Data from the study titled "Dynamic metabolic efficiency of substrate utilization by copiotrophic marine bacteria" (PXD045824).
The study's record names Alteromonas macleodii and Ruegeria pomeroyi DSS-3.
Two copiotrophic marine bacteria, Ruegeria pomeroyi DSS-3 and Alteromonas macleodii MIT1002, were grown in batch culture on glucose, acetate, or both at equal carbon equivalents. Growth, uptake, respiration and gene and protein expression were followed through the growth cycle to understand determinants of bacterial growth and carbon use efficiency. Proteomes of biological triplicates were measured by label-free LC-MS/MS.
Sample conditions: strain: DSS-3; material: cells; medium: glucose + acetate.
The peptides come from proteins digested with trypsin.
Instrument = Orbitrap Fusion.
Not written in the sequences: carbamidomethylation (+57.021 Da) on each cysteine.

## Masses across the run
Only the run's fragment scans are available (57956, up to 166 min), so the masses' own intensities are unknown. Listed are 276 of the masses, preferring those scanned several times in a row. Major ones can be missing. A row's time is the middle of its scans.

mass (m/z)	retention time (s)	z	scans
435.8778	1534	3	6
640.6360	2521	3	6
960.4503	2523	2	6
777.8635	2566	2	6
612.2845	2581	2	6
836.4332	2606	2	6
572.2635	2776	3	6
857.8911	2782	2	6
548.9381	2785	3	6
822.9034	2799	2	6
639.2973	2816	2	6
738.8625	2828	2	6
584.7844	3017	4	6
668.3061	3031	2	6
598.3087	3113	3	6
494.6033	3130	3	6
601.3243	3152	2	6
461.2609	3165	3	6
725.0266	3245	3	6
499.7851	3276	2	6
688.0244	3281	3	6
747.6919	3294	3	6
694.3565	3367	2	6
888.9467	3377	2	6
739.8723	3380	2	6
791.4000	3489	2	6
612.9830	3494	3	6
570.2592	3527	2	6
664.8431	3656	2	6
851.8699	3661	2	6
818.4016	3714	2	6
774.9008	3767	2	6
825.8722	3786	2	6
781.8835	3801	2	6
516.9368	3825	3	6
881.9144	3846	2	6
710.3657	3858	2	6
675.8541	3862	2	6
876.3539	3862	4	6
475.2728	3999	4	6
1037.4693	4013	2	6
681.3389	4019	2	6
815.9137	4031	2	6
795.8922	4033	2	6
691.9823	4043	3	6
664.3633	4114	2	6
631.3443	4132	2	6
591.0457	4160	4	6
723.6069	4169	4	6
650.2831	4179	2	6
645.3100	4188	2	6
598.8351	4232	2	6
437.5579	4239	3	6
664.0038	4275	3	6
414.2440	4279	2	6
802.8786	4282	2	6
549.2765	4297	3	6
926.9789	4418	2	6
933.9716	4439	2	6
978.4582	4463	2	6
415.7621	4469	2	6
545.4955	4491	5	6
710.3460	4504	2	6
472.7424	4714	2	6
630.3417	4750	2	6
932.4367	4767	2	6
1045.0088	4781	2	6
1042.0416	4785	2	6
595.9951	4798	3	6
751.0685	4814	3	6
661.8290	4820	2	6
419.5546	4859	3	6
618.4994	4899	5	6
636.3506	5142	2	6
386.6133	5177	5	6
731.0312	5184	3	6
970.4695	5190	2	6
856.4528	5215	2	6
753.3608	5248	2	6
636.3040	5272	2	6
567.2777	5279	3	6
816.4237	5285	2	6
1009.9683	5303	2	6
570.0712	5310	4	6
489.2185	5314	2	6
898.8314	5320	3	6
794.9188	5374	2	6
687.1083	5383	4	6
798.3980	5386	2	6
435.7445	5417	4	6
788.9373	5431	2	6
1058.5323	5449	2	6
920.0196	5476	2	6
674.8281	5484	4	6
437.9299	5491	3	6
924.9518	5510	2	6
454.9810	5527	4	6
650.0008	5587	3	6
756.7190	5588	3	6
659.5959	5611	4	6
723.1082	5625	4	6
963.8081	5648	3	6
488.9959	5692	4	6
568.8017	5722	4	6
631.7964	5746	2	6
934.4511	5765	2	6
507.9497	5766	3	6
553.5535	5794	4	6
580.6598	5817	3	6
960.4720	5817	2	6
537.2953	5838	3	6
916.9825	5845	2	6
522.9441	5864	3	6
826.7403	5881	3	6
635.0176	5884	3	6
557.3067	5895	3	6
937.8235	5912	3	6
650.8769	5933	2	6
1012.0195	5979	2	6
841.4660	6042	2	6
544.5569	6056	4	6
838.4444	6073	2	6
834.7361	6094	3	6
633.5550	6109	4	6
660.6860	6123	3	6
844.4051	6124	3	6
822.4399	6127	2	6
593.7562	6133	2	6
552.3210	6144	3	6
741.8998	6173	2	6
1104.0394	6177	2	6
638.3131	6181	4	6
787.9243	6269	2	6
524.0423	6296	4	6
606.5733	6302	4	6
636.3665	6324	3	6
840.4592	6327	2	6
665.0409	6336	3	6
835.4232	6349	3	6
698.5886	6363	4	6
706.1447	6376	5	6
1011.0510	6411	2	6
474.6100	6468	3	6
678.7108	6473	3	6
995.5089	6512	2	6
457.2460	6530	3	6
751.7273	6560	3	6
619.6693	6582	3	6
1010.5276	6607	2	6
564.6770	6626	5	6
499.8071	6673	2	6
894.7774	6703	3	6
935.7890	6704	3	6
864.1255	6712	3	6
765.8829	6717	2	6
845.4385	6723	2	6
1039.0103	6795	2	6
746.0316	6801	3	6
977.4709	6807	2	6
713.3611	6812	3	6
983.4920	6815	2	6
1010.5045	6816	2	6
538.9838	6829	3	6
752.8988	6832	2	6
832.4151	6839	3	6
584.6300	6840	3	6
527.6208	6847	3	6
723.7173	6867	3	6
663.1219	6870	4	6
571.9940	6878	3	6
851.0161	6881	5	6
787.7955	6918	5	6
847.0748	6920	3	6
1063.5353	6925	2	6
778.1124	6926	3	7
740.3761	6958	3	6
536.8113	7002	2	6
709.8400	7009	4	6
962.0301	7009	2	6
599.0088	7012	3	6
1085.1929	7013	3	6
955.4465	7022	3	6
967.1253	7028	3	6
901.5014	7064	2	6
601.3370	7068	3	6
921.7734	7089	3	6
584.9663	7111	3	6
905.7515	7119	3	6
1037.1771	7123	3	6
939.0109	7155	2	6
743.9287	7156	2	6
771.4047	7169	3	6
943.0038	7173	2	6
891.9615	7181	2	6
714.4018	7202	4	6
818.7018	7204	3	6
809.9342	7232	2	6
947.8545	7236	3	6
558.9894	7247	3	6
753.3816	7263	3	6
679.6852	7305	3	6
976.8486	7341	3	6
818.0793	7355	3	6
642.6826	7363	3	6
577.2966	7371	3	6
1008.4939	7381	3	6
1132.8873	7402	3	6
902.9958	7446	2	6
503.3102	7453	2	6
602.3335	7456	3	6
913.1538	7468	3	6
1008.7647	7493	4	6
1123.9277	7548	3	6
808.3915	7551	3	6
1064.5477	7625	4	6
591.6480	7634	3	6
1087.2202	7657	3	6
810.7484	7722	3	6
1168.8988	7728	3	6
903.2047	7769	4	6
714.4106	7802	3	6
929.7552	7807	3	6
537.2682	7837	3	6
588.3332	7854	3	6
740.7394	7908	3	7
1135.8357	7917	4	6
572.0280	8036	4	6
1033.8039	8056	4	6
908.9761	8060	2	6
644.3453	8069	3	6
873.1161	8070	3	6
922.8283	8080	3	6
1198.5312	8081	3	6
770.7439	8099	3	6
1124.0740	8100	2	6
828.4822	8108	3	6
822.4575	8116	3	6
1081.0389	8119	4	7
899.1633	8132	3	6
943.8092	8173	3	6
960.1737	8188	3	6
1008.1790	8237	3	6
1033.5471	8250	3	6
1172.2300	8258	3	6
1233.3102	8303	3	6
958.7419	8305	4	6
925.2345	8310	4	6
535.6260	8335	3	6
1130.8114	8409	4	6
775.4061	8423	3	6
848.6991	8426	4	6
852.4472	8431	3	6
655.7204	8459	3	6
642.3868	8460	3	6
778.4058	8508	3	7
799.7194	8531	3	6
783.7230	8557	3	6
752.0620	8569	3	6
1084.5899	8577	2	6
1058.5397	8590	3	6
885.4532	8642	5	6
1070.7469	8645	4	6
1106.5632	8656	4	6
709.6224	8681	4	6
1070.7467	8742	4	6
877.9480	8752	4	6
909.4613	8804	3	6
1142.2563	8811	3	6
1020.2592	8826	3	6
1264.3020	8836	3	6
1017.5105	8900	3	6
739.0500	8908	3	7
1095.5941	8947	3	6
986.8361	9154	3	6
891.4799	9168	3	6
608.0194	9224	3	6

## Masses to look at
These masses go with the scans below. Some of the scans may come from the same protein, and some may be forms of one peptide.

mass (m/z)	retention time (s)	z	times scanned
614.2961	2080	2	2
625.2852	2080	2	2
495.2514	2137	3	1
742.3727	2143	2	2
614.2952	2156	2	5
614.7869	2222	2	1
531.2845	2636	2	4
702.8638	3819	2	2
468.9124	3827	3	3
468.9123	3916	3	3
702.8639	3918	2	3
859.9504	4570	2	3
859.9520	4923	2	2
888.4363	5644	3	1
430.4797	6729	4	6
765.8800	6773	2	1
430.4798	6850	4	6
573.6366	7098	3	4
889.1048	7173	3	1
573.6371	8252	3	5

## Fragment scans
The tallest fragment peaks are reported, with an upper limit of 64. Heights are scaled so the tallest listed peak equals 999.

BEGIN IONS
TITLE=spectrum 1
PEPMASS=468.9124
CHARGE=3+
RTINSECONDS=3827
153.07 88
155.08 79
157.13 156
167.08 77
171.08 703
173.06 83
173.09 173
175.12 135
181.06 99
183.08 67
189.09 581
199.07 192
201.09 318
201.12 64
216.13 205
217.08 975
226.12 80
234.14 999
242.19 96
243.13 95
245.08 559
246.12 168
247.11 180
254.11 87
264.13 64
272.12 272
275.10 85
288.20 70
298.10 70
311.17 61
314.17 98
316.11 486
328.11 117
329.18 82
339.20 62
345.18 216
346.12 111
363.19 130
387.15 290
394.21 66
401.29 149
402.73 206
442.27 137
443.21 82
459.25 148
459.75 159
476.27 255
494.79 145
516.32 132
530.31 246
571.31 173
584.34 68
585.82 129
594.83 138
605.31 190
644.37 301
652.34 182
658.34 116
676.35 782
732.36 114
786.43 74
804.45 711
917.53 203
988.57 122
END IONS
Assignments:
234.14,y2 +SK
363.19,y3 +E
476.27,y4 +L
605.31,y5 +E
676.35,y6 +A
804.45,y7 +K
402.73,y7^2
917.53,y8 +I
988.57,y9 +A
494.79,y9^2
530.31,y10^2 +A
594.83,y11^2 +E
652.34,y12^2 +D
217.08,b2 +TD
346.12,b3 +E
216.13,y2-18
345.18,y3-18
173.09,y3-18^2
658.34,y6-18
786.43,y7-18
394.21,y7-17^2
585.82,y11-18^2
199.07,b2-18
328.11,b3-18
189.09,a2
183.08,EA-18 internal
201.09,EA internal
242.19,IK internal
243.13,EL internal
245.08,DE internal
254.11,EAA-18 internal
272.12,EAA internal
298.10,DEA-18 internal
311.17,KAE-18 internal
314.17,AEL internal
316.11,DEA internal
329.18,KAE internal
387.15,DEAA internal
442.27,IKAE internal
443.21,AELE internal
Candidates, best first:
  TDEAAIKAELESK: 99%
Protein: D-xylose-binding periplasmic protein (xylF, Q5LV41)

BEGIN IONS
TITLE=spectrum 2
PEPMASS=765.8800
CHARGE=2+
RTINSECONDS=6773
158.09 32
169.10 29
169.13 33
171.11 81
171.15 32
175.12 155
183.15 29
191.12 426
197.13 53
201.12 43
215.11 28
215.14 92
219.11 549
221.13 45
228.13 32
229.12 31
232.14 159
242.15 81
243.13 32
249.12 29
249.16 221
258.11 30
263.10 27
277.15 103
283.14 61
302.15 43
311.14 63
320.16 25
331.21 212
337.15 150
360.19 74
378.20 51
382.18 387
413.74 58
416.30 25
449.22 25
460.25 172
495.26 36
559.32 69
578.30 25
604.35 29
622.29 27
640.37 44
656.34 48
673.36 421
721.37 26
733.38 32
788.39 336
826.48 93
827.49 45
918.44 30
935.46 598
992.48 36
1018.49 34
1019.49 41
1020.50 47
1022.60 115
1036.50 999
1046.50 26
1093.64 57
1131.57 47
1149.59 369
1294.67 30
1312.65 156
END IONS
Assignments:
175.12,y1 +R
232.14,y2 +G
331.21,y3 +V
460.25,y4 +E
559.32,y5 +V
673.36,y6 +N
788.39,y7 +D
935.46,y8 +F
1036.50,y9 +T
1149.59,y10 +L
1312.65,y11 +Y
219.11,b2 +AF
382.18,b3 +Y
495.26,b4 +L
158.09,y1-17
215.11,y2-17
656.34,y6-17
918.44,y8-17
1018.49,y9-18
1131.57,y10-18
721.37,y12-18^2
578.30,b5-18
191.12,a2
197.13,LT-18 internal
201.12,VE-28 internal
215.14,LT internal
221.13,TF-28 internal
229.12,VE internal
249.12,TF internal
249.16,YL-28 internal
263.10,FD internal
277.15,YL internal
283.14,FY-28 internal
311.14,FY internal
360.19,YLT-18 internal
378.20,YLT internal
1019.49,y9-18+i
Candidates, best first:
  AFYLTFDNVEVGR: 99%
Protein: D-xylose-binding periplasmic protein (xylF, Q5LV41)

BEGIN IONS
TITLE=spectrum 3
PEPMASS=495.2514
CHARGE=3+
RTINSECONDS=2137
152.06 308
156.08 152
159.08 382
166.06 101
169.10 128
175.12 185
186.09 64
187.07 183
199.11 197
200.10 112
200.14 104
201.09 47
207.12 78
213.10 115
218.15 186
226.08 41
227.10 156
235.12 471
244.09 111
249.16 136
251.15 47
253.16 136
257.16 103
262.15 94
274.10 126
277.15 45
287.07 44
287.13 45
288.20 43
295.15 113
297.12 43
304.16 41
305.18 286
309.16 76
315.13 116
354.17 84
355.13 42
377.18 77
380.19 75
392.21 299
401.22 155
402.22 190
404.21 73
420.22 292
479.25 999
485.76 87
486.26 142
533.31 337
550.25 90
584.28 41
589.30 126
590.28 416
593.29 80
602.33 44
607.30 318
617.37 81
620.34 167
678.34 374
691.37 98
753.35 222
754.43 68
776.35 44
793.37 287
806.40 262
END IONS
Assignments:
218.15,y2 +AK
305.18,y3 +S
392.21,y4 +S
479.25,y5 +S
607.30,y6 +Q
304.16,y6^2
678.34,y7 +A
793.37,y8 +D
257.16,b3 +GAK
420.22,b4 +Y
533.31,b5 +I
620.34,b6 +S
691.37,b7 +A
806.40,b8 +D
200.14,y2-18
589.30,y6-18
295.15,y6-18^2
776.35,y8-17
402.22,b4-18
602.33,b6-18
159.08,SA internal
187.07,AD internal
200.10,AQ internal
249.16,YI-28 internal
274.10,SAD internal
277.15,YI internal
287.13,AQS internal
315.13,DAQ internal
Candidates, best first:
  GAKYISADAQSSSAK: 99%
Protein: D-xylose-binding periplasmic protein (xylF, Q5LV41)

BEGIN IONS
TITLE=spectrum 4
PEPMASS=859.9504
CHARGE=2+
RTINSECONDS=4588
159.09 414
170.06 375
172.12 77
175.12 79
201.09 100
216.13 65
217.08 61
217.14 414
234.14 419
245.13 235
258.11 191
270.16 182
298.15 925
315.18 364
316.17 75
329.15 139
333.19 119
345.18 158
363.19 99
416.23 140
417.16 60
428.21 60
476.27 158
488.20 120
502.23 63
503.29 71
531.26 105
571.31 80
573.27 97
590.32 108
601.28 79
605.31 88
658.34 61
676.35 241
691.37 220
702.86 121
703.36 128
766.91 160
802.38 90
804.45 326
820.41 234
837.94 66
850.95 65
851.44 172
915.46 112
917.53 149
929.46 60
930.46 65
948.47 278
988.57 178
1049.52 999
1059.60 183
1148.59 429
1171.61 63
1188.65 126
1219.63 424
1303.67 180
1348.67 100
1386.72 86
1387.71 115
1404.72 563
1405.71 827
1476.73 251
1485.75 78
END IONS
Compared with scan 1, this peptide measures about 314.17 Da heavier. Shared peaks include scan 1's y2, y3, y4, y5, y6, y7, y8 and y9. Shifted by that mass: scan 1's b2 to 531.26 (b4 here).
Assignments:
234.14,y2 +SK
363.19,y3 +E
476.27,y4 +L
605.31,y5 +E
676.35,y6 +A
804.45,y7 +K
917.53,y8 +I
988.57,y9 +A
1059.60,y10 +A
1188.65,y11 +E
1303.67,y12 +D
1404.72,y13 +T
702.86,y13^2
766.91,y14^2 +K
315.18,b2 +WK
416.23,b3 +T
531.26,b4 +D
802.38,b7 +EAA
915.46,b8 +I
1485.75,b13
216.13,y2-18
345.18,y3-18
658.34,y6-18
1171.61,y11-17
1386.72,y13-18
298.15,b2-17
850.95,p-18^2
851.44,p-17^2
201.09,EA internal
217.08,TD internal
417.16,TDEA internal
159.09,immonium W
703.36,y13^2+i
Candidates, best first:
  WKTDEAAIKAELESK: 99%
Protein: D-xylose-binding periplasmic protein (xylF, Q5LV41)
Apparently also in the isolation window: MLAGEAVTQETSGLSAR, 2+, precursor 860.92. Ions: y1 175.12, b2 245.13, b3 316.17, y3 333.19, b5 502.23, y5 503.29, b6 573.27, y6 590.32, y7 691.37, y8 820.41, y9 948.47, y10 1049.52, y11 1148.59, y12 1219.63, y13 1348.67, y15 1476.73

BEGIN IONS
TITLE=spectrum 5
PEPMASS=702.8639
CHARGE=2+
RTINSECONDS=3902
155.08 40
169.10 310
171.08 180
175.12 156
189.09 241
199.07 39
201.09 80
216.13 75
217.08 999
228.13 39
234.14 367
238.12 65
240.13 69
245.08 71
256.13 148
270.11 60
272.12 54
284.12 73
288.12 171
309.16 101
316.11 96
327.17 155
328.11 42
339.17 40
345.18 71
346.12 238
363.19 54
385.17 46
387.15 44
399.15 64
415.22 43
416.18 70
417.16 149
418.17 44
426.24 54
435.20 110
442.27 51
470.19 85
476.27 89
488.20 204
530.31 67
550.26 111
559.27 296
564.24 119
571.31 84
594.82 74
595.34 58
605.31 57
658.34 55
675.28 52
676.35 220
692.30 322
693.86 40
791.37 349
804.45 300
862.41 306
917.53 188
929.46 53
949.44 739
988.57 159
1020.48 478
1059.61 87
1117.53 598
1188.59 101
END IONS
The same neutral mass as scan 1, in a different charge state. Shared peaks include scan 1's y4, y5, y6, y7, y8, y9, y10^2 and y11^2.
Assignments:
234.14,y2 +SK
363.19,y3 +E
476.27,y4 +L
605.31,y5 +E
676.35,y6 +A
804.45,y7 +K
917.53,y8 +I
988.57,y9 +A
1059.61,y10 +A
530.31,y10^2
594.82,y11^2 +E
217.08,b2 +TD
346.12,b3 +E
417.16,b4 +A
488.20,b5 +A
929.46,b9
216.13,y2-18
345.18,y3-18
658.34,y6-18
199.07,b2-18
328.11,b3-18
399.15,b4-18
470.19,b5-18
189.09,a2
693.86,p-18^2
201.09,EA internal
245.08,DE internal
272.12,EAA internal
316.11,DEA internal
387.15,DEAA internal
442.27,IKAE internal
Candidates, best first:
  TDEAAIKAELESK: 99%
Protein: D-xylose-binding periplasmic protein (xylF, Q5LV41)
Apparently also in the isolation window: TDAPASAVQEMER, 2+, precursor 702.82. Ions: y1 175.12, b3 288.12, b4 385.17, y3 435.20, y4 564.24, y5 692.30, y6 791.37, y7 862.41, y8 949.44, y9 1020.48, y10 1117.53

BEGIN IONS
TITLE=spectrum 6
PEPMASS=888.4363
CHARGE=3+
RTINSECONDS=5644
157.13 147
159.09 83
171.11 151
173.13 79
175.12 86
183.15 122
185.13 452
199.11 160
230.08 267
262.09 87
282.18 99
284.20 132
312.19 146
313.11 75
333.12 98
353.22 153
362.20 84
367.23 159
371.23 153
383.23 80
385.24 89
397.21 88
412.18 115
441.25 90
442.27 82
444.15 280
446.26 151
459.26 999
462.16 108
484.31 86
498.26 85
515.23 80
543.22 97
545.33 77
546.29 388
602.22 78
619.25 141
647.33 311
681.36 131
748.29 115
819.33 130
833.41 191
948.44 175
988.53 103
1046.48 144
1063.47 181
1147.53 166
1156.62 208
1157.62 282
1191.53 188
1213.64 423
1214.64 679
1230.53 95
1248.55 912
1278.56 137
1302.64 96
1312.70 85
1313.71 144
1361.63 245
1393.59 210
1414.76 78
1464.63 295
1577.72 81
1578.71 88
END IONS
Assignments:
362.20,y4
459.26,y5 +P
546.29,y6 +S
647.33,y7 +T
833.41,y8 +W
948.44,y9 +D
1063.47,y10 +D
1191.53,y12 +GA
1248.55,y13 +G
1361.63,y14 +I
185.13,b2 +IA
284.20,b3 +V
371.23,b4 +S
484.31,b5 +L
441.25,y5-18
1230.53,y13-18
353.22,b4-18
157.13,a2
171.11,AV internal
262.09,M[Oxidation]N internal
333.12,M[Oxidation]NA internal
159.09,immonium W
Candidates, best first:
  IAVSLAEGTKM[Oxidation]NAIGGADDWTSPGGTK: 99%
Protein: a variant or close relative of D-xylose-binding periplasmic protein (xylF, Q5LV41)
Apparently also in the isolation window: TPIADMTSYDYTLER, 2+, precursor 888.41. Ions: y1 175.12, b2 199.11, b3 312.19, b4 383.23, y5 681.36, y8 1046.48, y9 1147.53, y10 1278.56, y11 1393.59, y12 1464.63, y13 1577.72

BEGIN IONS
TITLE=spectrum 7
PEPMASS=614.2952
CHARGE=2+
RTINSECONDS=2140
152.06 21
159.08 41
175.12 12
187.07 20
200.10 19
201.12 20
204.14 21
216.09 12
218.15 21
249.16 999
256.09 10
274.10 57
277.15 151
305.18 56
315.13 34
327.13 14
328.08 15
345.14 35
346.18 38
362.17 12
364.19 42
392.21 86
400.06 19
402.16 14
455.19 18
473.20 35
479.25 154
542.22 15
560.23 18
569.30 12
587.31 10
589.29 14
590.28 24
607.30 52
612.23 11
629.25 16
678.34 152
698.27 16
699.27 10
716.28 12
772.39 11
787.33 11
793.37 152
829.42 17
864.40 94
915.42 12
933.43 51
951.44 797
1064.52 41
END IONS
Against scan 3, this peptide measures about 256.16 Da lighter. Recurring here: scan 3's y2, y3, y4, y5, y6, y7 and y8. Moved by the same mass: that scan's b5 to 277.15 (b2 here), b6 to 364.19 (b3 here).
Assignments:
218.15,y2 +AK
305.18,y3 +S
392.21,y4 +S
479.25,y5 +S
607.30,y6 +Q
678.34,y7 +A
793.37,y8 +D
864.40,y9 +A
951.44,y10 +S
1064.52,y11 +I
277.15,b2 +YI
364.19,b3 +S
201.12,y2-17
589.29,y6-18
590.28,y6-17
933.43,y10-18
346.18,b3-18
249.16,a2
159.08,SA internal
187.07,AD internal
200.10,AQ internal
256.09,SAD-18 internal
274.10,SAD internal
315.13,DAQ internal
345.14,SADA internal
402.16,DAQS internal
Candidates, best first:
  YISADAQSSSAK: 99%
Protein: D-xylose-binding periplasmic protein (xylF, Q5LV41)

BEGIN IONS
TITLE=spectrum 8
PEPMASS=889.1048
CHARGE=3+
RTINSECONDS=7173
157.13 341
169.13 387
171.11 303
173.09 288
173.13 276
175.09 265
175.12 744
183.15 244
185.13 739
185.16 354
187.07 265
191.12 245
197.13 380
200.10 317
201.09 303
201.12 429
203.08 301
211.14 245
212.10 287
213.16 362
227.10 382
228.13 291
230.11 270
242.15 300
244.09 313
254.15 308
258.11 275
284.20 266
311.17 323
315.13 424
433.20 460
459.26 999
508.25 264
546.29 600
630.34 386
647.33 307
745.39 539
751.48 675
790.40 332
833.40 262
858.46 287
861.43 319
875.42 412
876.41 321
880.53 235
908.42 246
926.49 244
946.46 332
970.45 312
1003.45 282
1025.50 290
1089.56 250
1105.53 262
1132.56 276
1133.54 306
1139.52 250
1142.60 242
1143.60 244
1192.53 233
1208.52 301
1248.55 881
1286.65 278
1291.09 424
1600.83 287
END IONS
Assignments:
459.26,y5
546.29,y6 +S
647.33,y7 +T
833.40,y8 +W
1248.55,y13
185.13,b2 +IA
284.20,b3 +V
1600.83,b17
173.09,y4-17^2
157.13,a2
212.10,PGG internal
228.13,IGG internal
242.15,AIG internal
244.09,GAD internal
258.11,AEG internal
Candidates, best first:
  IAVSLAEGTKM[Oxidation]NAIGGADDWTSPGGTK at M+2: 85%
Protein: a variant or close relative of D-xylose-binding periplasmic protein (xylF, Q5LV41)

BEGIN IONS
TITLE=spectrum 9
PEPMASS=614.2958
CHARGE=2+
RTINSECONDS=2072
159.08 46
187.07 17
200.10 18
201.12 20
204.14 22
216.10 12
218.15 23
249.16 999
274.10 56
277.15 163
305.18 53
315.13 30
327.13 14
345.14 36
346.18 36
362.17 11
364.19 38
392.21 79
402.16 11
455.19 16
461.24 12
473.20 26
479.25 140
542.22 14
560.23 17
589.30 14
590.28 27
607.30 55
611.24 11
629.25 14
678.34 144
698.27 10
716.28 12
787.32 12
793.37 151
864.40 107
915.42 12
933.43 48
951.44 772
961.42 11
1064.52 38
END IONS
Same precursor as scan 7. Shared peaks include that scan's y4, y5, y6, y7, y8, y9, y10 and y11.
Assignments:
218.15,y2 +AK
305.18,y3 +S
392.21,y4 +S
479.25,y5 +S
607.30,y6 +Q
678.34,y7 +A
793.37,y8 +D
864.40,y9 +A
951.44,y10 +S
1064.52,y11 +I
277.15,b2 +YI
364.19,b3 +S
201.12,y2-17
589.30,y6-18
590.28,y6-17
933.43,y10-18
346.18,b3-18
249.16,a2
159.08,SA internal
187.07,AD internal
200.10,AQ internal
216.10,QS internal
274.10,SAD internal
315.13,DAQ internal
345.14,SADA internal
402.16,DAQS internal
Candidates, best first:
  YISADAQSSSAK: 99%
Protein: D-xylose-binding periplasmic protein (xylF, Q5LV41)

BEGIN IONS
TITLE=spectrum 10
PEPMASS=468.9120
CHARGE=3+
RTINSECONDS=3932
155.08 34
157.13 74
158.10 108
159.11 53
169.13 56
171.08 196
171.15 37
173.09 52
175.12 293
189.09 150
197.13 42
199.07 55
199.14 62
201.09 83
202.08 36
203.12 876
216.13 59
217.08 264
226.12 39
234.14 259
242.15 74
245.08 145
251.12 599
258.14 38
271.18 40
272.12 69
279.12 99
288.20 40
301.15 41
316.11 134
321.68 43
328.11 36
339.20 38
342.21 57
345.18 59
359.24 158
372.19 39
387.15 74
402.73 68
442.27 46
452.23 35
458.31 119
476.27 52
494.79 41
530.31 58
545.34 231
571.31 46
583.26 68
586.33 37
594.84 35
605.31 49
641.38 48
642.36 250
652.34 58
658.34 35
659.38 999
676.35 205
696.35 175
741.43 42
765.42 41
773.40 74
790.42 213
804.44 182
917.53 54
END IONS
Same neutral mass as scan 5, at another charge and at about the same time. Shared peaks include scan 5's b2, y2, y4, y5, y6, y7, y8 and y10^2.
Assignments:
234.14,y2 +SK
476.27,y4 +LE
605.31,y5 +E
676.35,y6 +A
804.44,y7 +K
402.73,y7^2
917.53,y8 +I
494.79,y9^2 +A
530.31,y10^2 +A
652.34,y12^2 +DE
217.08,b2 +TD
216.13,y2-18
345.18,y3-18
173.09,y3-18^2
658.34,y6-18
199.07,b2-18
328.11,b3-18
189.09,a2
272.12,EAA internal
316.11,DEA internal
387.15,DEAA internal
442.27,IKAE internal
Candidates, best first:
  TDEAAIKAELESK: 99%
Protein: D-xylose-binding periplasmic protein (xylF, Q5LV41)

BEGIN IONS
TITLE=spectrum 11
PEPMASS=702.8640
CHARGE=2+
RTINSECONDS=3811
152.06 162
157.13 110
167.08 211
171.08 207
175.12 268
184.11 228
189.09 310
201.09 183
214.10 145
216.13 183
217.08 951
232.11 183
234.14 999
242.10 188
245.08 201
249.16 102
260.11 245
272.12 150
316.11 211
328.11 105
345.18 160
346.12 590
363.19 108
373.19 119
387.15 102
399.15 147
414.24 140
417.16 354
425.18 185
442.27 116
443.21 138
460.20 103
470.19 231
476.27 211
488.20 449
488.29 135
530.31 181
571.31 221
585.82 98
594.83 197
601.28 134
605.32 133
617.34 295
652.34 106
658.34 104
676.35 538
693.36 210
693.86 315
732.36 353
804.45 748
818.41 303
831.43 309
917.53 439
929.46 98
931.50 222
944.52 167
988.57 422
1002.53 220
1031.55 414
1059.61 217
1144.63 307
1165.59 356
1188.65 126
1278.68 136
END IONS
Same precursor as scan 5, but 2 min earlier. The peaks in common include scan 5's y5, y6, y7, y8, y9, y10, y10^2 and y11^2.
Assignments:
234.14,y2 +SK
363.19,y3 +E
476.27,y4 +L
605.32,y5 +E
676.35,y6 +A
804.45,y7 +K
917.53,y8 +I
988.57,y9 +A
1059.61,y10 +A
530.31,y10^2
1188.65,y11 +E
594.83,y11^2
652.34,y12^2 +D
217.08,b2 +TD
346.12,b3 +E
417.16,b4 +A
488.20,b5 +A
601.28,b6 +I
929.46,b9 +KAE
216.13,y2-18
345.18,y3-18
658.34,y6-18
585.82,y11-18^2
328.11,b3-18
399.15,b4-18
470.19,b5-18
189.09,a2
460.20,a5
693.86,p-18^2
201.09,EA internal
245.08,DE internal
272.12,EAA internal
316.11,DEA internal
387.15,DEAA internal
442.27,IKAE internal
Candidates, best first:
  TDEAAIKAELESK: 99%
Protein: D-xylose-binding periplasmic protein (xylF, Q5LV41)

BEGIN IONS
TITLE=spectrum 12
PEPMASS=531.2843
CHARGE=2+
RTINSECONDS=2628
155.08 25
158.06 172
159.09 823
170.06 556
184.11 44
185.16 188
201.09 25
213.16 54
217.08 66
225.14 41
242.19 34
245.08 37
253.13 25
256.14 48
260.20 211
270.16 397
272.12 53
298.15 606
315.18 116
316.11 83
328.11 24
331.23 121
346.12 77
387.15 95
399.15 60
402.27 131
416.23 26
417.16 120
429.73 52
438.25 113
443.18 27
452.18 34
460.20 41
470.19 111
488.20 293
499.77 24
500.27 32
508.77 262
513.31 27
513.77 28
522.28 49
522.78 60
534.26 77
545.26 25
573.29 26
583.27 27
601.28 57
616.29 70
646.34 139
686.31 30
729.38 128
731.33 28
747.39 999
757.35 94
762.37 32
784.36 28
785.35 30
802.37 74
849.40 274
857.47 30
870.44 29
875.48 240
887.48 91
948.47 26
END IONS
Against scan 4, the neutral mass is about 657.33 Da lighter. Shared peaks include that scan's b2, b3 and b7. Shifted by that mass: scan 4's y8 to 260.20 (y2 here), y9 to 331.23 (y3 here), y10 to 402.27 (y4 here), y12 to 646.34 (y6 here), y13 to 747.39 (y7 here).
Assignments:
260.20,y2 +IK
331.23,y3 +A
402.27,y4 +A
646.34,y6 +DE
747.39,y7 +T
875.48,y8 +K
438.25,y8^2
315.18,b2 +WK
416.23,b3 +T
731.33,b6 +DEA
802.37,b7 +A
242.19,y2-18
513.31,y5-18
729.38,y7-18
857.47,y8-18
429.73,y8-17^2
298.15,b2-17
784.36,b7-18
785.35,b7-17
522.28,p-18^2
522.78,p-17^2
201.09,EA internal
217.08,TD internal
245.08,DE internal
272.12,EAA internal
316.11,DEA internal
328.11,TDE-18 internal
346.12,TDE internal
387.15,DEAA internal
417.16,TDEA internal
159.09,immonium W
Candidates, best first:
  WKTDEAAIK: 99%
Protein: D-xylose-binding periplasmic protein (xylF, Q5LV41)

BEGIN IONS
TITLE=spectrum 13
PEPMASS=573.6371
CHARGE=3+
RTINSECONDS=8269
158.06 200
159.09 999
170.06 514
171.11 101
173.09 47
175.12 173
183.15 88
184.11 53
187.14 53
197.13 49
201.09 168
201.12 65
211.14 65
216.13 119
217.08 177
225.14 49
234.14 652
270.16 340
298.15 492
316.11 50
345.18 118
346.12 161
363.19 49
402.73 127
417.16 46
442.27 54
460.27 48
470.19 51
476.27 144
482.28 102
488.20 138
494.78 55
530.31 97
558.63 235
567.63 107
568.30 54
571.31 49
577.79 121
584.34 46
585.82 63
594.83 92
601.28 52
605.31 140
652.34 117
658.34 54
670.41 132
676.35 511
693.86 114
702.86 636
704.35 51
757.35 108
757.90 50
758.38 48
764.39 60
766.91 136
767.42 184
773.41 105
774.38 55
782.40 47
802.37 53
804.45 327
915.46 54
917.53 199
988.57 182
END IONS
The same neutral mass as scan 4, in a different charge state, but 61 min later. The peaks in common include that scan's y4, y5, y6, y7, y8, y9, y13^2 and y14^2.
Assignments:
234.14,y2 +SK
363.19,y3 +E
476.27,y4 +L
605.31,y5 +E
676.35,y6 +A
804.45,y7 +K
402.73,y7^2
917.53,y8 +I
988.57,y9 +A
494.78,y9^2
530.31,y10^2 +A
594.83,y11^2 +E
652.34,y12^2 +D
702.86,y13^2 +T
766.91,y14^2 +K
802.37,b7
915.46,b8 +I
216.13,y2-18
345.18,y3-18
173.09,y3-18^2
658.34,y6-18
585.82,y11-18^2
693.86,y13-18^2
757.90,y14-18^2
298.15,b2-17
774.38,a7
567.63,p-18^3
201.09,EA internal
217.08,TD internal
316.11,DEA internal
346.12,TDE internal
417.16,TDEA internal
442.27,IKAE internal
159.09,immonium W
767.42,y14^2+i
Candidates, best first:
  WKTDEAAIKAELESK: 99%
Protein: D-xylose-binding periplasmic protein (xylF, Q5LV41)

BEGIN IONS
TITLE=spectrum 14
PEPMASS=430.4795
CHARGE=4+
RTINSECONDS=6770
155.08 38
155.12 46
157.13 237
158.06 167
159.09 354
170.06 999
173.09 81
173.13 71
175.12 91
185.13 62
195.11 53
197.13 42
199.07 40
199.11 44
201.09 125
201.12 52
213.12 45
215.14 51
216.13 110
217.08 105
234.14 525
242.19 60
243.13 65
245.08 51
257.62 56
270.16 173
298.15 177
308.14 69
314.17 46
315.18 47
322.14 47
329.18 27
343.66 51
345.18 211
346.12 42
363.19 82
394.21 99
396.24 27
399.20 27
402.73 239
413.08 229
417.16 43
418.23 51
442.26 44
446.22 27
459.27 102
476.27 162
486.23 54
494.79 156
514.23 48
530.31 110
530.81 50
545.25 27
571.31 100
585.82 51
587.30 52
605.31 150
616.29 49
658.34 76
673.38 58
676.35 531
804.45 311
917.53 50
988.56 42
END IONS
The same neutral mass as scan 13, in a different charge state, but 25 min earlier. Shared peaks include scan 13's y4, y5, y6, y7, y7^2, y8, y9 and y9^2.
Assignments:
234.14,y2 +SK
363.19,y3 +E
476.27,y4 +L
605.31,y5 +E
676.35,y6 +A
804.45,y7 +K
402.73,y7^2
917.53,y8 +I
459.27,y8^2
988.56,y9 +A
494.79,y9^2
315.18,b2 +WK
216.13,y2-18
345.18,y3-18
173.09,y3-18^2
587.30,y5-18
658.34,y6-18
394.21,y7-17^2
585.82,y11-18^2
298.15,b2-17
399.20,b3-17
514.23,b4-17
257.62,b4-17^2
322.14,b5-17^2
157.13,AI-28 internal
185.13,AI internal
199.07,TD-18 internal
201.09,EA internal
215.14,EL-28 internal
217.08,TD internal
242.19,IK internal
243.13,EL internal
245.08,DE internal
314.17,AEL internal
329.18,KAE internal
346.12,TDE internal
417.16,TDEA internal
442.26,IKAE internal
159.09,immonium W
Candidates, best first:
  WKTDEAAIKAELESK: 99%
Protein: D-xylose-binding periplasmic protein (xylF, Q5LV41)

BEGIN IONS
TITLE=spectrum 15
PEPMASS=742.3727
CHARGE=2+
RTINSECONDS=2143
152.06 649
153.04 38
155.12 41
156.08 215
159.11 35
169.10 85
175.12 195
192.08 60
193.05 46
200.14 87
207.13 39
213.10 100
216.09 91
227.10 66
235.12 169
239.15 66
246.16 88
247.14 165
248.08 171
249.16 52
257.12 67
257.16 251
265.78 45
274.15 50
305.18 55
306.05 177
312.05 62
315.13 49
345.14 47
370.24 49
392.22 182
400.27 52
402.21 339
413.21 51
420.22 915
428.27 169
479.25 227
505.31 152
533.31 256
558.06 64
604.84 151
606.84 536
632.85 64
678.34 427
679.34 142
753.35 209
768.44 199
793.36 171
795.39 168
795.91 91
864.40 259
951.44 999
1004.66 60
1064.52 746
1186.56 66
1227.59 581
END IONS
The same neutral mass as scan 3, at another charge and at about the same time. The peaks in common include scan 3's b3, b4, b5, y3, y5, y7 and y8.
Assignments:
305.18,y3 +SAK
479.25,y5 +SS
678.34,y7 +AQ
793.36,y8 +D
864.40,y9 +A
951.44,y10 +S
1064.52,y11 +I
1227.59,y12 +Y
257.16,b3 +GAK
420.22,b4 +Y
533.31,b5 +I
200.14,y2-18
239.15,b3-18
402.21,b4-18
505.31,a5
315.13,DAQ internal
345.14,SADA internal
Candidates, best first:
  GAKYISADAQSSSAK: 99%
Protein: D-xylose-binding periplasmic protein (xylF, Q5LV41)

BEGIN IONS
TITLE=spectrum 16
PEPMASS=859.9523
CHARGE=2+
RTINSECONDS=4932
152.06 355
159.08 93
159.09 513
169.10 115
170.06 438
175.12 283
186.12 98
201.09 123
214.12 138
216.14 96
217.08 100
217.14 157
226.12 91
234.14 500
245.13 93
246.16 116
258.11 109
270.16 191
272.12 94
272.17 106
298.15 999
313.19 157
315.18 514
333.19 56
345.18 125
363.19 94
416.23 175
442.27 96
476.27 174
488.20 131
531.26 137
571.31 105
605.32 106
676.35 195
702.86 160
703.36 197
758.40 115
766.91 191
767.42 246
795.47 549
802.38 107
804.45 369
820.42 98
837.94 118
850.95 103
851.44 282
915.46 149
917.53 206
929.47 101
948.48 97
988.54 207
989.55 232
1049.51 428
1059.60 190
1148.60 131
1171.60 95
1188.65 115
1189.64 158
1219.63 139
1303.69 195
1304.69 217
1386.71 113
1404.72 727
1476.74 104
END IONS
The same neutral mass as scan 13, at another charge, but 56 min earlier. Shared peaks include scan 13's y3, y4, y5, y6, y7, y8, y13^2 and y14^2.
Assignments:
234.14,y2 +SK
363.19,y3 +E
476.27,y4 +L
605.32,y5 +E
676.35,y6 +A
804.45,y7 +K
917.53,y8 +I
1059.60,y10 +AA
1188.65,y11 +E
1303.69,y12 +D
1404.72,y13 +T
702.86,y13^2
766.91,y14^2 +K
315.18,b2 +WK
416.23,b3 +T
531.26,b4 +D
802.38,b7 +EAA
915.46,b8 +I
216.14,y2-18
345.18,y3-18
1171.60,y11-17
1386.71,y13-18
758.40,y14-17^2
298.15,b2-17
850.95,p-18^2
851.44,p-17^2
201.09,EA internal
217.08,TD internal
272.12,EAA internal
442.27,IKAE internal
159.09,immonium W
703.36,y13^2+i
767.42,y14^2+i
1304.69,y12+i
Candidates, best first:
  WKTDEAAIKAELESK: 99%
Protein: D-xylose-binding periplasmic protein (xylF, Q5LV41)

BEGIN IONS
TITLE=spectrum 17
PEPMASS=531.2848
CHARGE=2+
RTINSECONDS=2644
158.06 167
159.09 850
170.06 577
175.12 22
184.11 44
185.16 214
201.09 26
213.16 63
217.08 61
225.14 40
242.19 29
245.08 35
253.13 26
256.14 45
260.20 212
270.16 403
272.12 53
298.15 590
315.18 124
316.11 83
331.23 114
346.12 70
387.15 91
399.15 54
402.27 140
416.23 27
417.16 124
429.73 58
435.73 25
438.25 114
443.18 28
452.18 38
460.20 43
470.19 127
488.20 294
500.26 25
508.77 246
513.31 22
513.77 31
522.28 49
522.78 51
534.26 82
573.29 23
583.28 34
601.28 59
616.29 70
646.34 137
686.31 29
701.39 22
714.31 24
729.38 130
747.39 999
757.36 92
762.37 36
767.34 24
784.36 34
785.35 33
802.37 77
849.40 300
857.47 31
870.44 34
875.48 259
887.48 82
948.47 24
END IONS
The same precursor as scan 12 and at about the same time. Shared peaks include that scan's b7, y2, y3, y4, y6, y7, y8 and y8^2.
Assignments:
260.20,y2 +IK
331.23,y3 +A
402.27,y4 +A
646.34,y6 +DE
747.39,y7 +T
875.48,y8 +K
438.25,y8^2
315.18,b2 +WK
416.23,b3 +T
802.37,b7
242.19,y2-18
513.31,y5-18
729.38,y7-18
857.47,y8-18
429.73,y8-17^2
298.15,b2-17
714.31,b6-17
784.36,b7-18
785.35,b7-17
522.28,p-18^2
522.78,p-17^2
201.09,EA internal
217.08,TD internal
245.08,DE internal
272.12,EAA internal
316.11,DEA internal
346.12,TDE internal
387.15,DEAA internal
417.16,TDEA internal
159.09,immonium W
Candidates, best first:
  WKTDEAAIK: 99%
Protein: D-xylose-binding periplasmic protein (xylF, Q5LV41)

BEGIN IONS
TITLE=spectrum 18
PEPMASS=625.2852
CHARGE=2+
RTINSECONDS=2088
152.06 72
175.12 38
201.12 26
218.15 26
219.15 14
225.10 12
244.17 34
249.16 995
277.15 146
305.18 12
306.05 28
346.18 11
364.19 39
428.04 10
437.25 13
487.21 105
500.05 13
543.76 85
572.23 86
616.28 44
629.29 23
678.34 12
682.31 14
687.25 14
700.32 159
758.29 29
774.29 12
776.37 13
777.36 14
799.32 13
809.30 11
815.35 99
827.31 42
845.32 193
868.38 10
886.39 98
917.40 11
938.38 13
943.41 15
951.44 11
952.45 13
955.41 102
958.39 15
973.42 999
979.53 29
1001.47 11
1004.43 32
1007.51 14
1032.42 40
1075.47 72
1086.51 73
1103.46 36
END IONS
Against scan 9, the neutral mass is about 21.98 Da heavier. Recurring here: that scan's b2, b3, y2, y3 and y7. Shifted by that mass: that scan's y8 to 815.35, y9 to 886.39, y10 to 973.42, y11 to 1086.51.
Assignments:
218.15,y2 +AK
305.18,y3 +S
678.34,y7
815.35,y8 +D[Cation:Na]
886.39,y9 +A
973.42,y10 +S
487.21,y10^2
1086.51,y11 +I
543.76,y11^2
277.15,b2 +YI
364.19,b3 +S
572.23,b5 +AD[Cation:Na]
1032.42,b10
1103.46,b11 +A
201.12,y2-17
868.38,y9-18
955.41,y10-18
346.18,b3-18
249.16,a2
1004.43,a10
1075.47,a11
616.28,p-18^2
Candidates, best first:
  YISADAQSSSAK with a sodium ion in place of a proton (+21.982 Da); the site is not settled: 90%
Protein: D-xylose-binding periplasmic protein (xylF, Q5LV41)

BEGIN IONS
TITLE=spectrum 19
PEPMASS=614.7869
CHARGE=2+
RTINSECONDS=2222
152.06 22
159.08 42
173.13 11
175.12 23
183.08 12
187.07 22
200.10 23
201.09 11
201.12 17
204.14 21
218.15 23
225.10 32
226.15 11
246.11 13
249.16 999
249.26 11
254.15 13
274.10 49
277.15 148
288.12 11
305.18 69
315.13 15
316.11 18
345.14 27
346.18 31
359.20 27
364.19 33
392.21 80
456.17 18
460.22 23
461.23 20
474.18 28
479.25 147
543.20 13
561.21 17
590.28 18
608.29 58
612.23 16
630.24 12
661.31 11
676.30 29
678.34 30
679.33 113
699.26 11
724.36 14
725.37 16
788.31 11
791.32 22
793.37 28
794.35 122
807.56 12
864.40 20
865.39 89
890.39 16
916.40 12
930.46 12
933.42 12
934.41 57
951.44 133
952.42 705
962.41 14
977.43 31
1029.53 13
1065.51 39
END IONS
Against scan 9, the neutral mass is about 0.98 Da heavier. Recurring here: scan 9's b2, b3, y2, y3, y4 and y5. Moved by the same mass: that scan's y6 to 608.29, y7 to 679.33, y8 to 794.35, y9 to 865.39, y10 to 952.42.
Assignments:
218.15,y2 +AK
305.18,y3 +S
392.21,y4 +S
479.25,y5 +S
608.29,y6 +Q[Deamidated]
679.33,y7 +A
794.35,y8 +D
865.39,y9 +A
952.42,y10 +S
1065.51,y11 +I
277.15,b2 +YI
364.19,b3 +S
201.12,y2-17
461.23,y5-18
590.28,y6-18
661.31,y7-18
934.41,y10-18
346.18,b3-18
249.16,a2
159.08,SA internal
187.07,AD internal
201.09,AQ[Deamidated] internal
246.11,SSA internal
274.10,SAD internal
288.12,AQ[Deamidated]S internal
316.11,DAQ[Deamidated] internal
345.14,SADA internal
Candidates, best first:
  YISADAQ[Deamidated]SSSAK: 99%
Protein: D-xylose-binding periplasmic protein (xylF, Q5LV41)

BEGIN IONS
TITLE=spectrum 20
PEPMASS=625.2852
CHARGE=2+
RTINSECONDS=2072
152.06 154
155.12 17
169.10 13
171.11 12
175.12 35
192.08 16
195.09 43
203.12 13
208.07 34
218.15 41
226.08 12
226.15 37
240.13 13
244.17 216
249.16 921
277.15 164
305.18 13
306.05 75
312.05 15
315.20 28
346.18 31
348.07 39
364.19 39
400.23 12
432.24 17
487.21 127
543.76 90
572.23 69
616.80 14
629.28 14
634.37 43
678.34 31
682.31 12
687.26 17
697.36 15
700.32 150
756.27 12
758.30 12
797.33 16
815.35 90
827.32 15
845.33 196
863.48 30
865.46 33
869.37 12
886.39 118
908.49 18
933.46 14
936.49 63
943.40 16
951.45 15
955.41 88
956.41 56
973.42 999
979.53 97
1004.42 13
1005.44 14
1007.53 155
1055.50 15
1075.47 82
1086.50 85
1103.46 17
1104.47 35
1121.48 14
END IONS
The same precursor as scan 18 and at about the same time. Shared peaks include scan 18's y3, y7, y8, y9, y10, y10^2, y11 and y11^2.
Assignments:
218.15,y2 +AK
305.18,y3 +S
678.34,y7
815.35,y8 +D[Cation:Na]
886.39,y9 +A
973.42,y10 +S
487.21,y10^2
1086.50,y11 +I
543.76,y11^2
277.15,b2 +YI
364.19,b3 +S
572.23,b5 +AD[Cation:Na]
1103.46,b11
869.37,y9-17
955.41,y10-18
346.18,b3-18
249.16,a2
1075.47,a11
Candidates, best first:
  YISADAQSSSAK plus a sodium ion in place of a proton (+21.982 Da), site not determined: 90%
Protein: D-xylose-binding periplasmic protein (xylF, Q5LV41)

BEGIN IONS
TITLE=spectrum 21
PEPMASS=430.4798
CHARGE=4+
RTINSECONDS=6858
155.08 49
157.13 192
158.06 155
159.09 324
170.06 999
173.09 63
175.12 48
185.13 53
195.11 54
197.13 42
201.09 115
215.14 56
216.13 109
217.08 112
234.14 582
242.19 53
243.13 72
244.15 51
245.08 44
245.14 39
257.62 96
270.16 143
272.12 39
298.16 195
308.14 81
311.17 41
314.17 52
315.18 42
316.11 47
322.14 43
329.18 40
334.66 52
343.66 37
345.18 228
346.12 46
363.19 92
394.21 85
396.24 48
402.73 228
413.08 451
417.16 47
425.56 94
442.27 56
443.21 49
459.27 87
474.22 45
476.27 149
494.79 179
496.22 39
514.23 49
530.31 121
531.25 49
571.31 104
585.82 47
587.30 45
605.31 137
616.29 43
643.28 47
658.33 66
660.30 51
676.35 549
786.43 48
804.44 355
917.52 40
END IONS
The same neutral mass as scan 16, at another charge, but 32 min later. Shared peaks include scan 16's b4, y2, y3, y4, y5, y6, y7 and y8.
Assignments:
234.14,y2 +SK
363.19,y3 +E
476.27,y4 +L
605.31,y5 +E
676.35,y6 +A
804.44,y7 +K
402.73,y7^2
917.52,y8 +I
459.27,y8^2
494.79,y9^2 +A
530.31,y10^2 +A
315.18,b2 +WK
531.25,b4 +TD
660.30,b5 +E
216.13,y2-18
345.18,y3-18
173.09,y3-18^2
587.30,y5-18
658.33,y6-18
786.43,y7-18
394.21,y7-17^2
585.82,y11-18^2
298.16,b2-17
514.23,b4-17
257.62,b4-17^2
643.28,b5-17
322.14,b5-17^2
157.13,AI-28 internal
185.13,AI internal
201.09,EA internal
215.14,EL-28 internal
217.08,TD internal
242.19,IK internal
243.13,EL internal
245.08,DE internal
272.12,EAA internal
311.17,KAE-18 internal
314.17,AEL internal
316.11,DEA internal
329.18,KAE internal
346.12,TDE internal
417.16,TDEA internal
442.27,IKAE internal
443.21,AELE internal
474.22,KTDE internal
159.09,immonium W
Candidates, best first:
  WKTDEAAIKAELESK: 99%
Protein: D-xylose-binding periplasmic protein (xylF, Q5LV41)

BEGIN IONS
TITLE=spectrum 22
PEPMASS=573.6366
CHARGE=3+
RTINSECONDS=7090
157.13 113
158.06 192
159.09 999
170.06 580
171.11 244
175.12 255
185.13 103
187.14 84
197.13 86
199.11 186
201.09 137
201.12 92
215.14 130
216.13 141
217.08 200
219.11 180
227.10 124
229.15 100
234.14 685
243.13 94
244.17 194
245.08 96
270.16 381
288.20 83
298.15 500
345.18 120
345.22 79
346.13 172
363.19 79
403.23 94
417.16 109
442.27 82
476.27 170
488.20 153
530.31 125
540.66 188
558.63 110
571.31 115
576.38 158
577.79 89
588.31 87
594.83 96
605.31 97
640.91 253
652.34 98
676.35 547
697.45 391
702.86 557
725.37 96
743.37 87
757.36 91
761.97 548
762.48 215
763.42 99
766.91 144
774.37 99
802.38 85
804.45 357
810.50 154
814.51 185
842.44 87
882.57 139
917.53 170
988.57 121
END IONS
Same neutral mass as scan 14, in a different charge state, but 5 min later. Shared peaks include that scan's y2, y3, y4, y5, y6, y7, y8 and y9.
Assignments:
234.14,y2 +SK
363.19,y3 +E
476.27,y4 +L
605.31,y5 +E
676.35,y6 +A
804.45,y7 +K
917.53,y8 +I
988.57,y9 +A
530.31,y10^2 +A
594.83,y11^2 +E
652.34,y12^2 +D
702.86,y13^2 +T
766.91,y14^2 +K
802.38,b7
216.13,y2-18
345.18,y3-18
298.15,b2-17
157.13,AI-28 internal
185.13,AI internal
201.09,EA internal
215.14,EL-28 internal
217.08,TD internal
243.13,EL internal
245.08,DE internal
346.13,TDE internal
417.16,TDEA internal
442.27,IKAE internal
159.09,immonium W
Candidates, best first:
  WKTDEAAIKAELESK: 99%
Protein: D-xylose-binding periplasmic protein (xylF, Q5LV41)

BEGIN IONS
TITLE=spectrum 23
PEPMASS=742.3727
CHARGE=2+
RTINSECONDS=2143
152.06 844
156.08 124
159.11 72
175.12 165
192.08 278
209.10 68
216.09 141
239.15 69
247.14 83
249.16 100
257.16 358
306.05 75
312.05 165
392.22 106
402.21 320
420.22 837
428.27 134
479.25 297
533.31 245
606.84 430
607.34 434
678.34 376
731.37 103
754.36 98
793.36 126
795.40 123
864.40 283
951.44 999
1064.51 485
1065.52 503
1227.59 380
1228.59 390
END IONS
Same precursor as scan 15 and at about the same time. The peaks in common include that scan's b5, y5, y7, y8, y9, y10, y11 and y12.
Assignments:
392.22,y4
479.25,y5 +S
678.34,y7 +AQ
793.36,y8 +D
864.40,y9 +A
951.44,y10 +S
1064.51,y11 +I
1227.59,y12 +Y
257.16,b3 +GAK
420.22,b4 +Y
533.31,b5 +I
239.15,b3-18
402.21,b4-18
1065.52,y11+i
1228.59,y12+i
Candidates, best first:
  GAKYISADAQSSSAK: 99%
Protein: D-xylose-binding periplasmic protein (xylF, Q5LV41)

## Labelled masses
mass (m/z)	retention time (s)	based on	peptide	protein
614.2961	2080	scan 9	YISADAQSSSAK	xylF
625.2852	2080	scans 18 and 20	YISADAQSSSAK and a sodium ion in place of a proton (+21.982 Da), position not fixed by the fragments	xylF
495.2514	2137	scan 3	GAKYISADAQSSSAK	xylF
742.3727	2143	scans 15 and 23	GAKYISADAQSSSAK	xylF
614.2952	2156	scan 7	YISADAQSSSAK	xylF
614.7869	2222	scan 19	YISADAQ[Deamidated]SSSAK	xylF
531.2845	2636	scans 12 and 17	WKTDEAAIK	xylF
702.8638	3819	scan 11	TDEAAIKAELESK	xylF
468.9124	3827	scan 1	TDEAAIKAELESK	xylF
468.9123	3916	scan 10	TDEAAIKAELESK	xylF
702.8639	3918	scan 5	TDEAAIKAELESK	xylF
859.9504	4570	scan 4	WKTDEAAIKAELESK	xylF
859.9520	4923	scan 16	WKTDEAAIKAELESK	xylF
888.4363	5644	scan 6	IAVSLAEGTKM[Oxidation]NAIGGADDWTSPGGTK	a variant or close relative of xylF
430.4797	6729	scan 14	WKTDEAAIKAELESK	xylF
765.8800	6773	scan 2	AFYLTFDNVEVGR	xylF
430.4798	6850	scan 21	WKTDEAAIKAELESK	xylF
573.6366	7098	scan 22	WKTDEAAIKAELESK	xylF
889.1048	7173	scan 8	IAVSLAEGTKM[Oxidation]NAIGGADDWTSPGGTK at M+2	a variant or close relative of xylF
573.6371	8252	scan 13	WKTDEAAIKAELESK	xylF

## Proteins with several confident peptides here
- Scans 1, 2, 3, 4, 5, 6, 7, 8, 9, 10, 11, 12, 13, 14, 15, 16, 17, 18, 19, 20, 21, 22 and 23: 7 peptides of D-xylose-binding periplasmic protein (xylF, Q5LV41) or of its close relatives.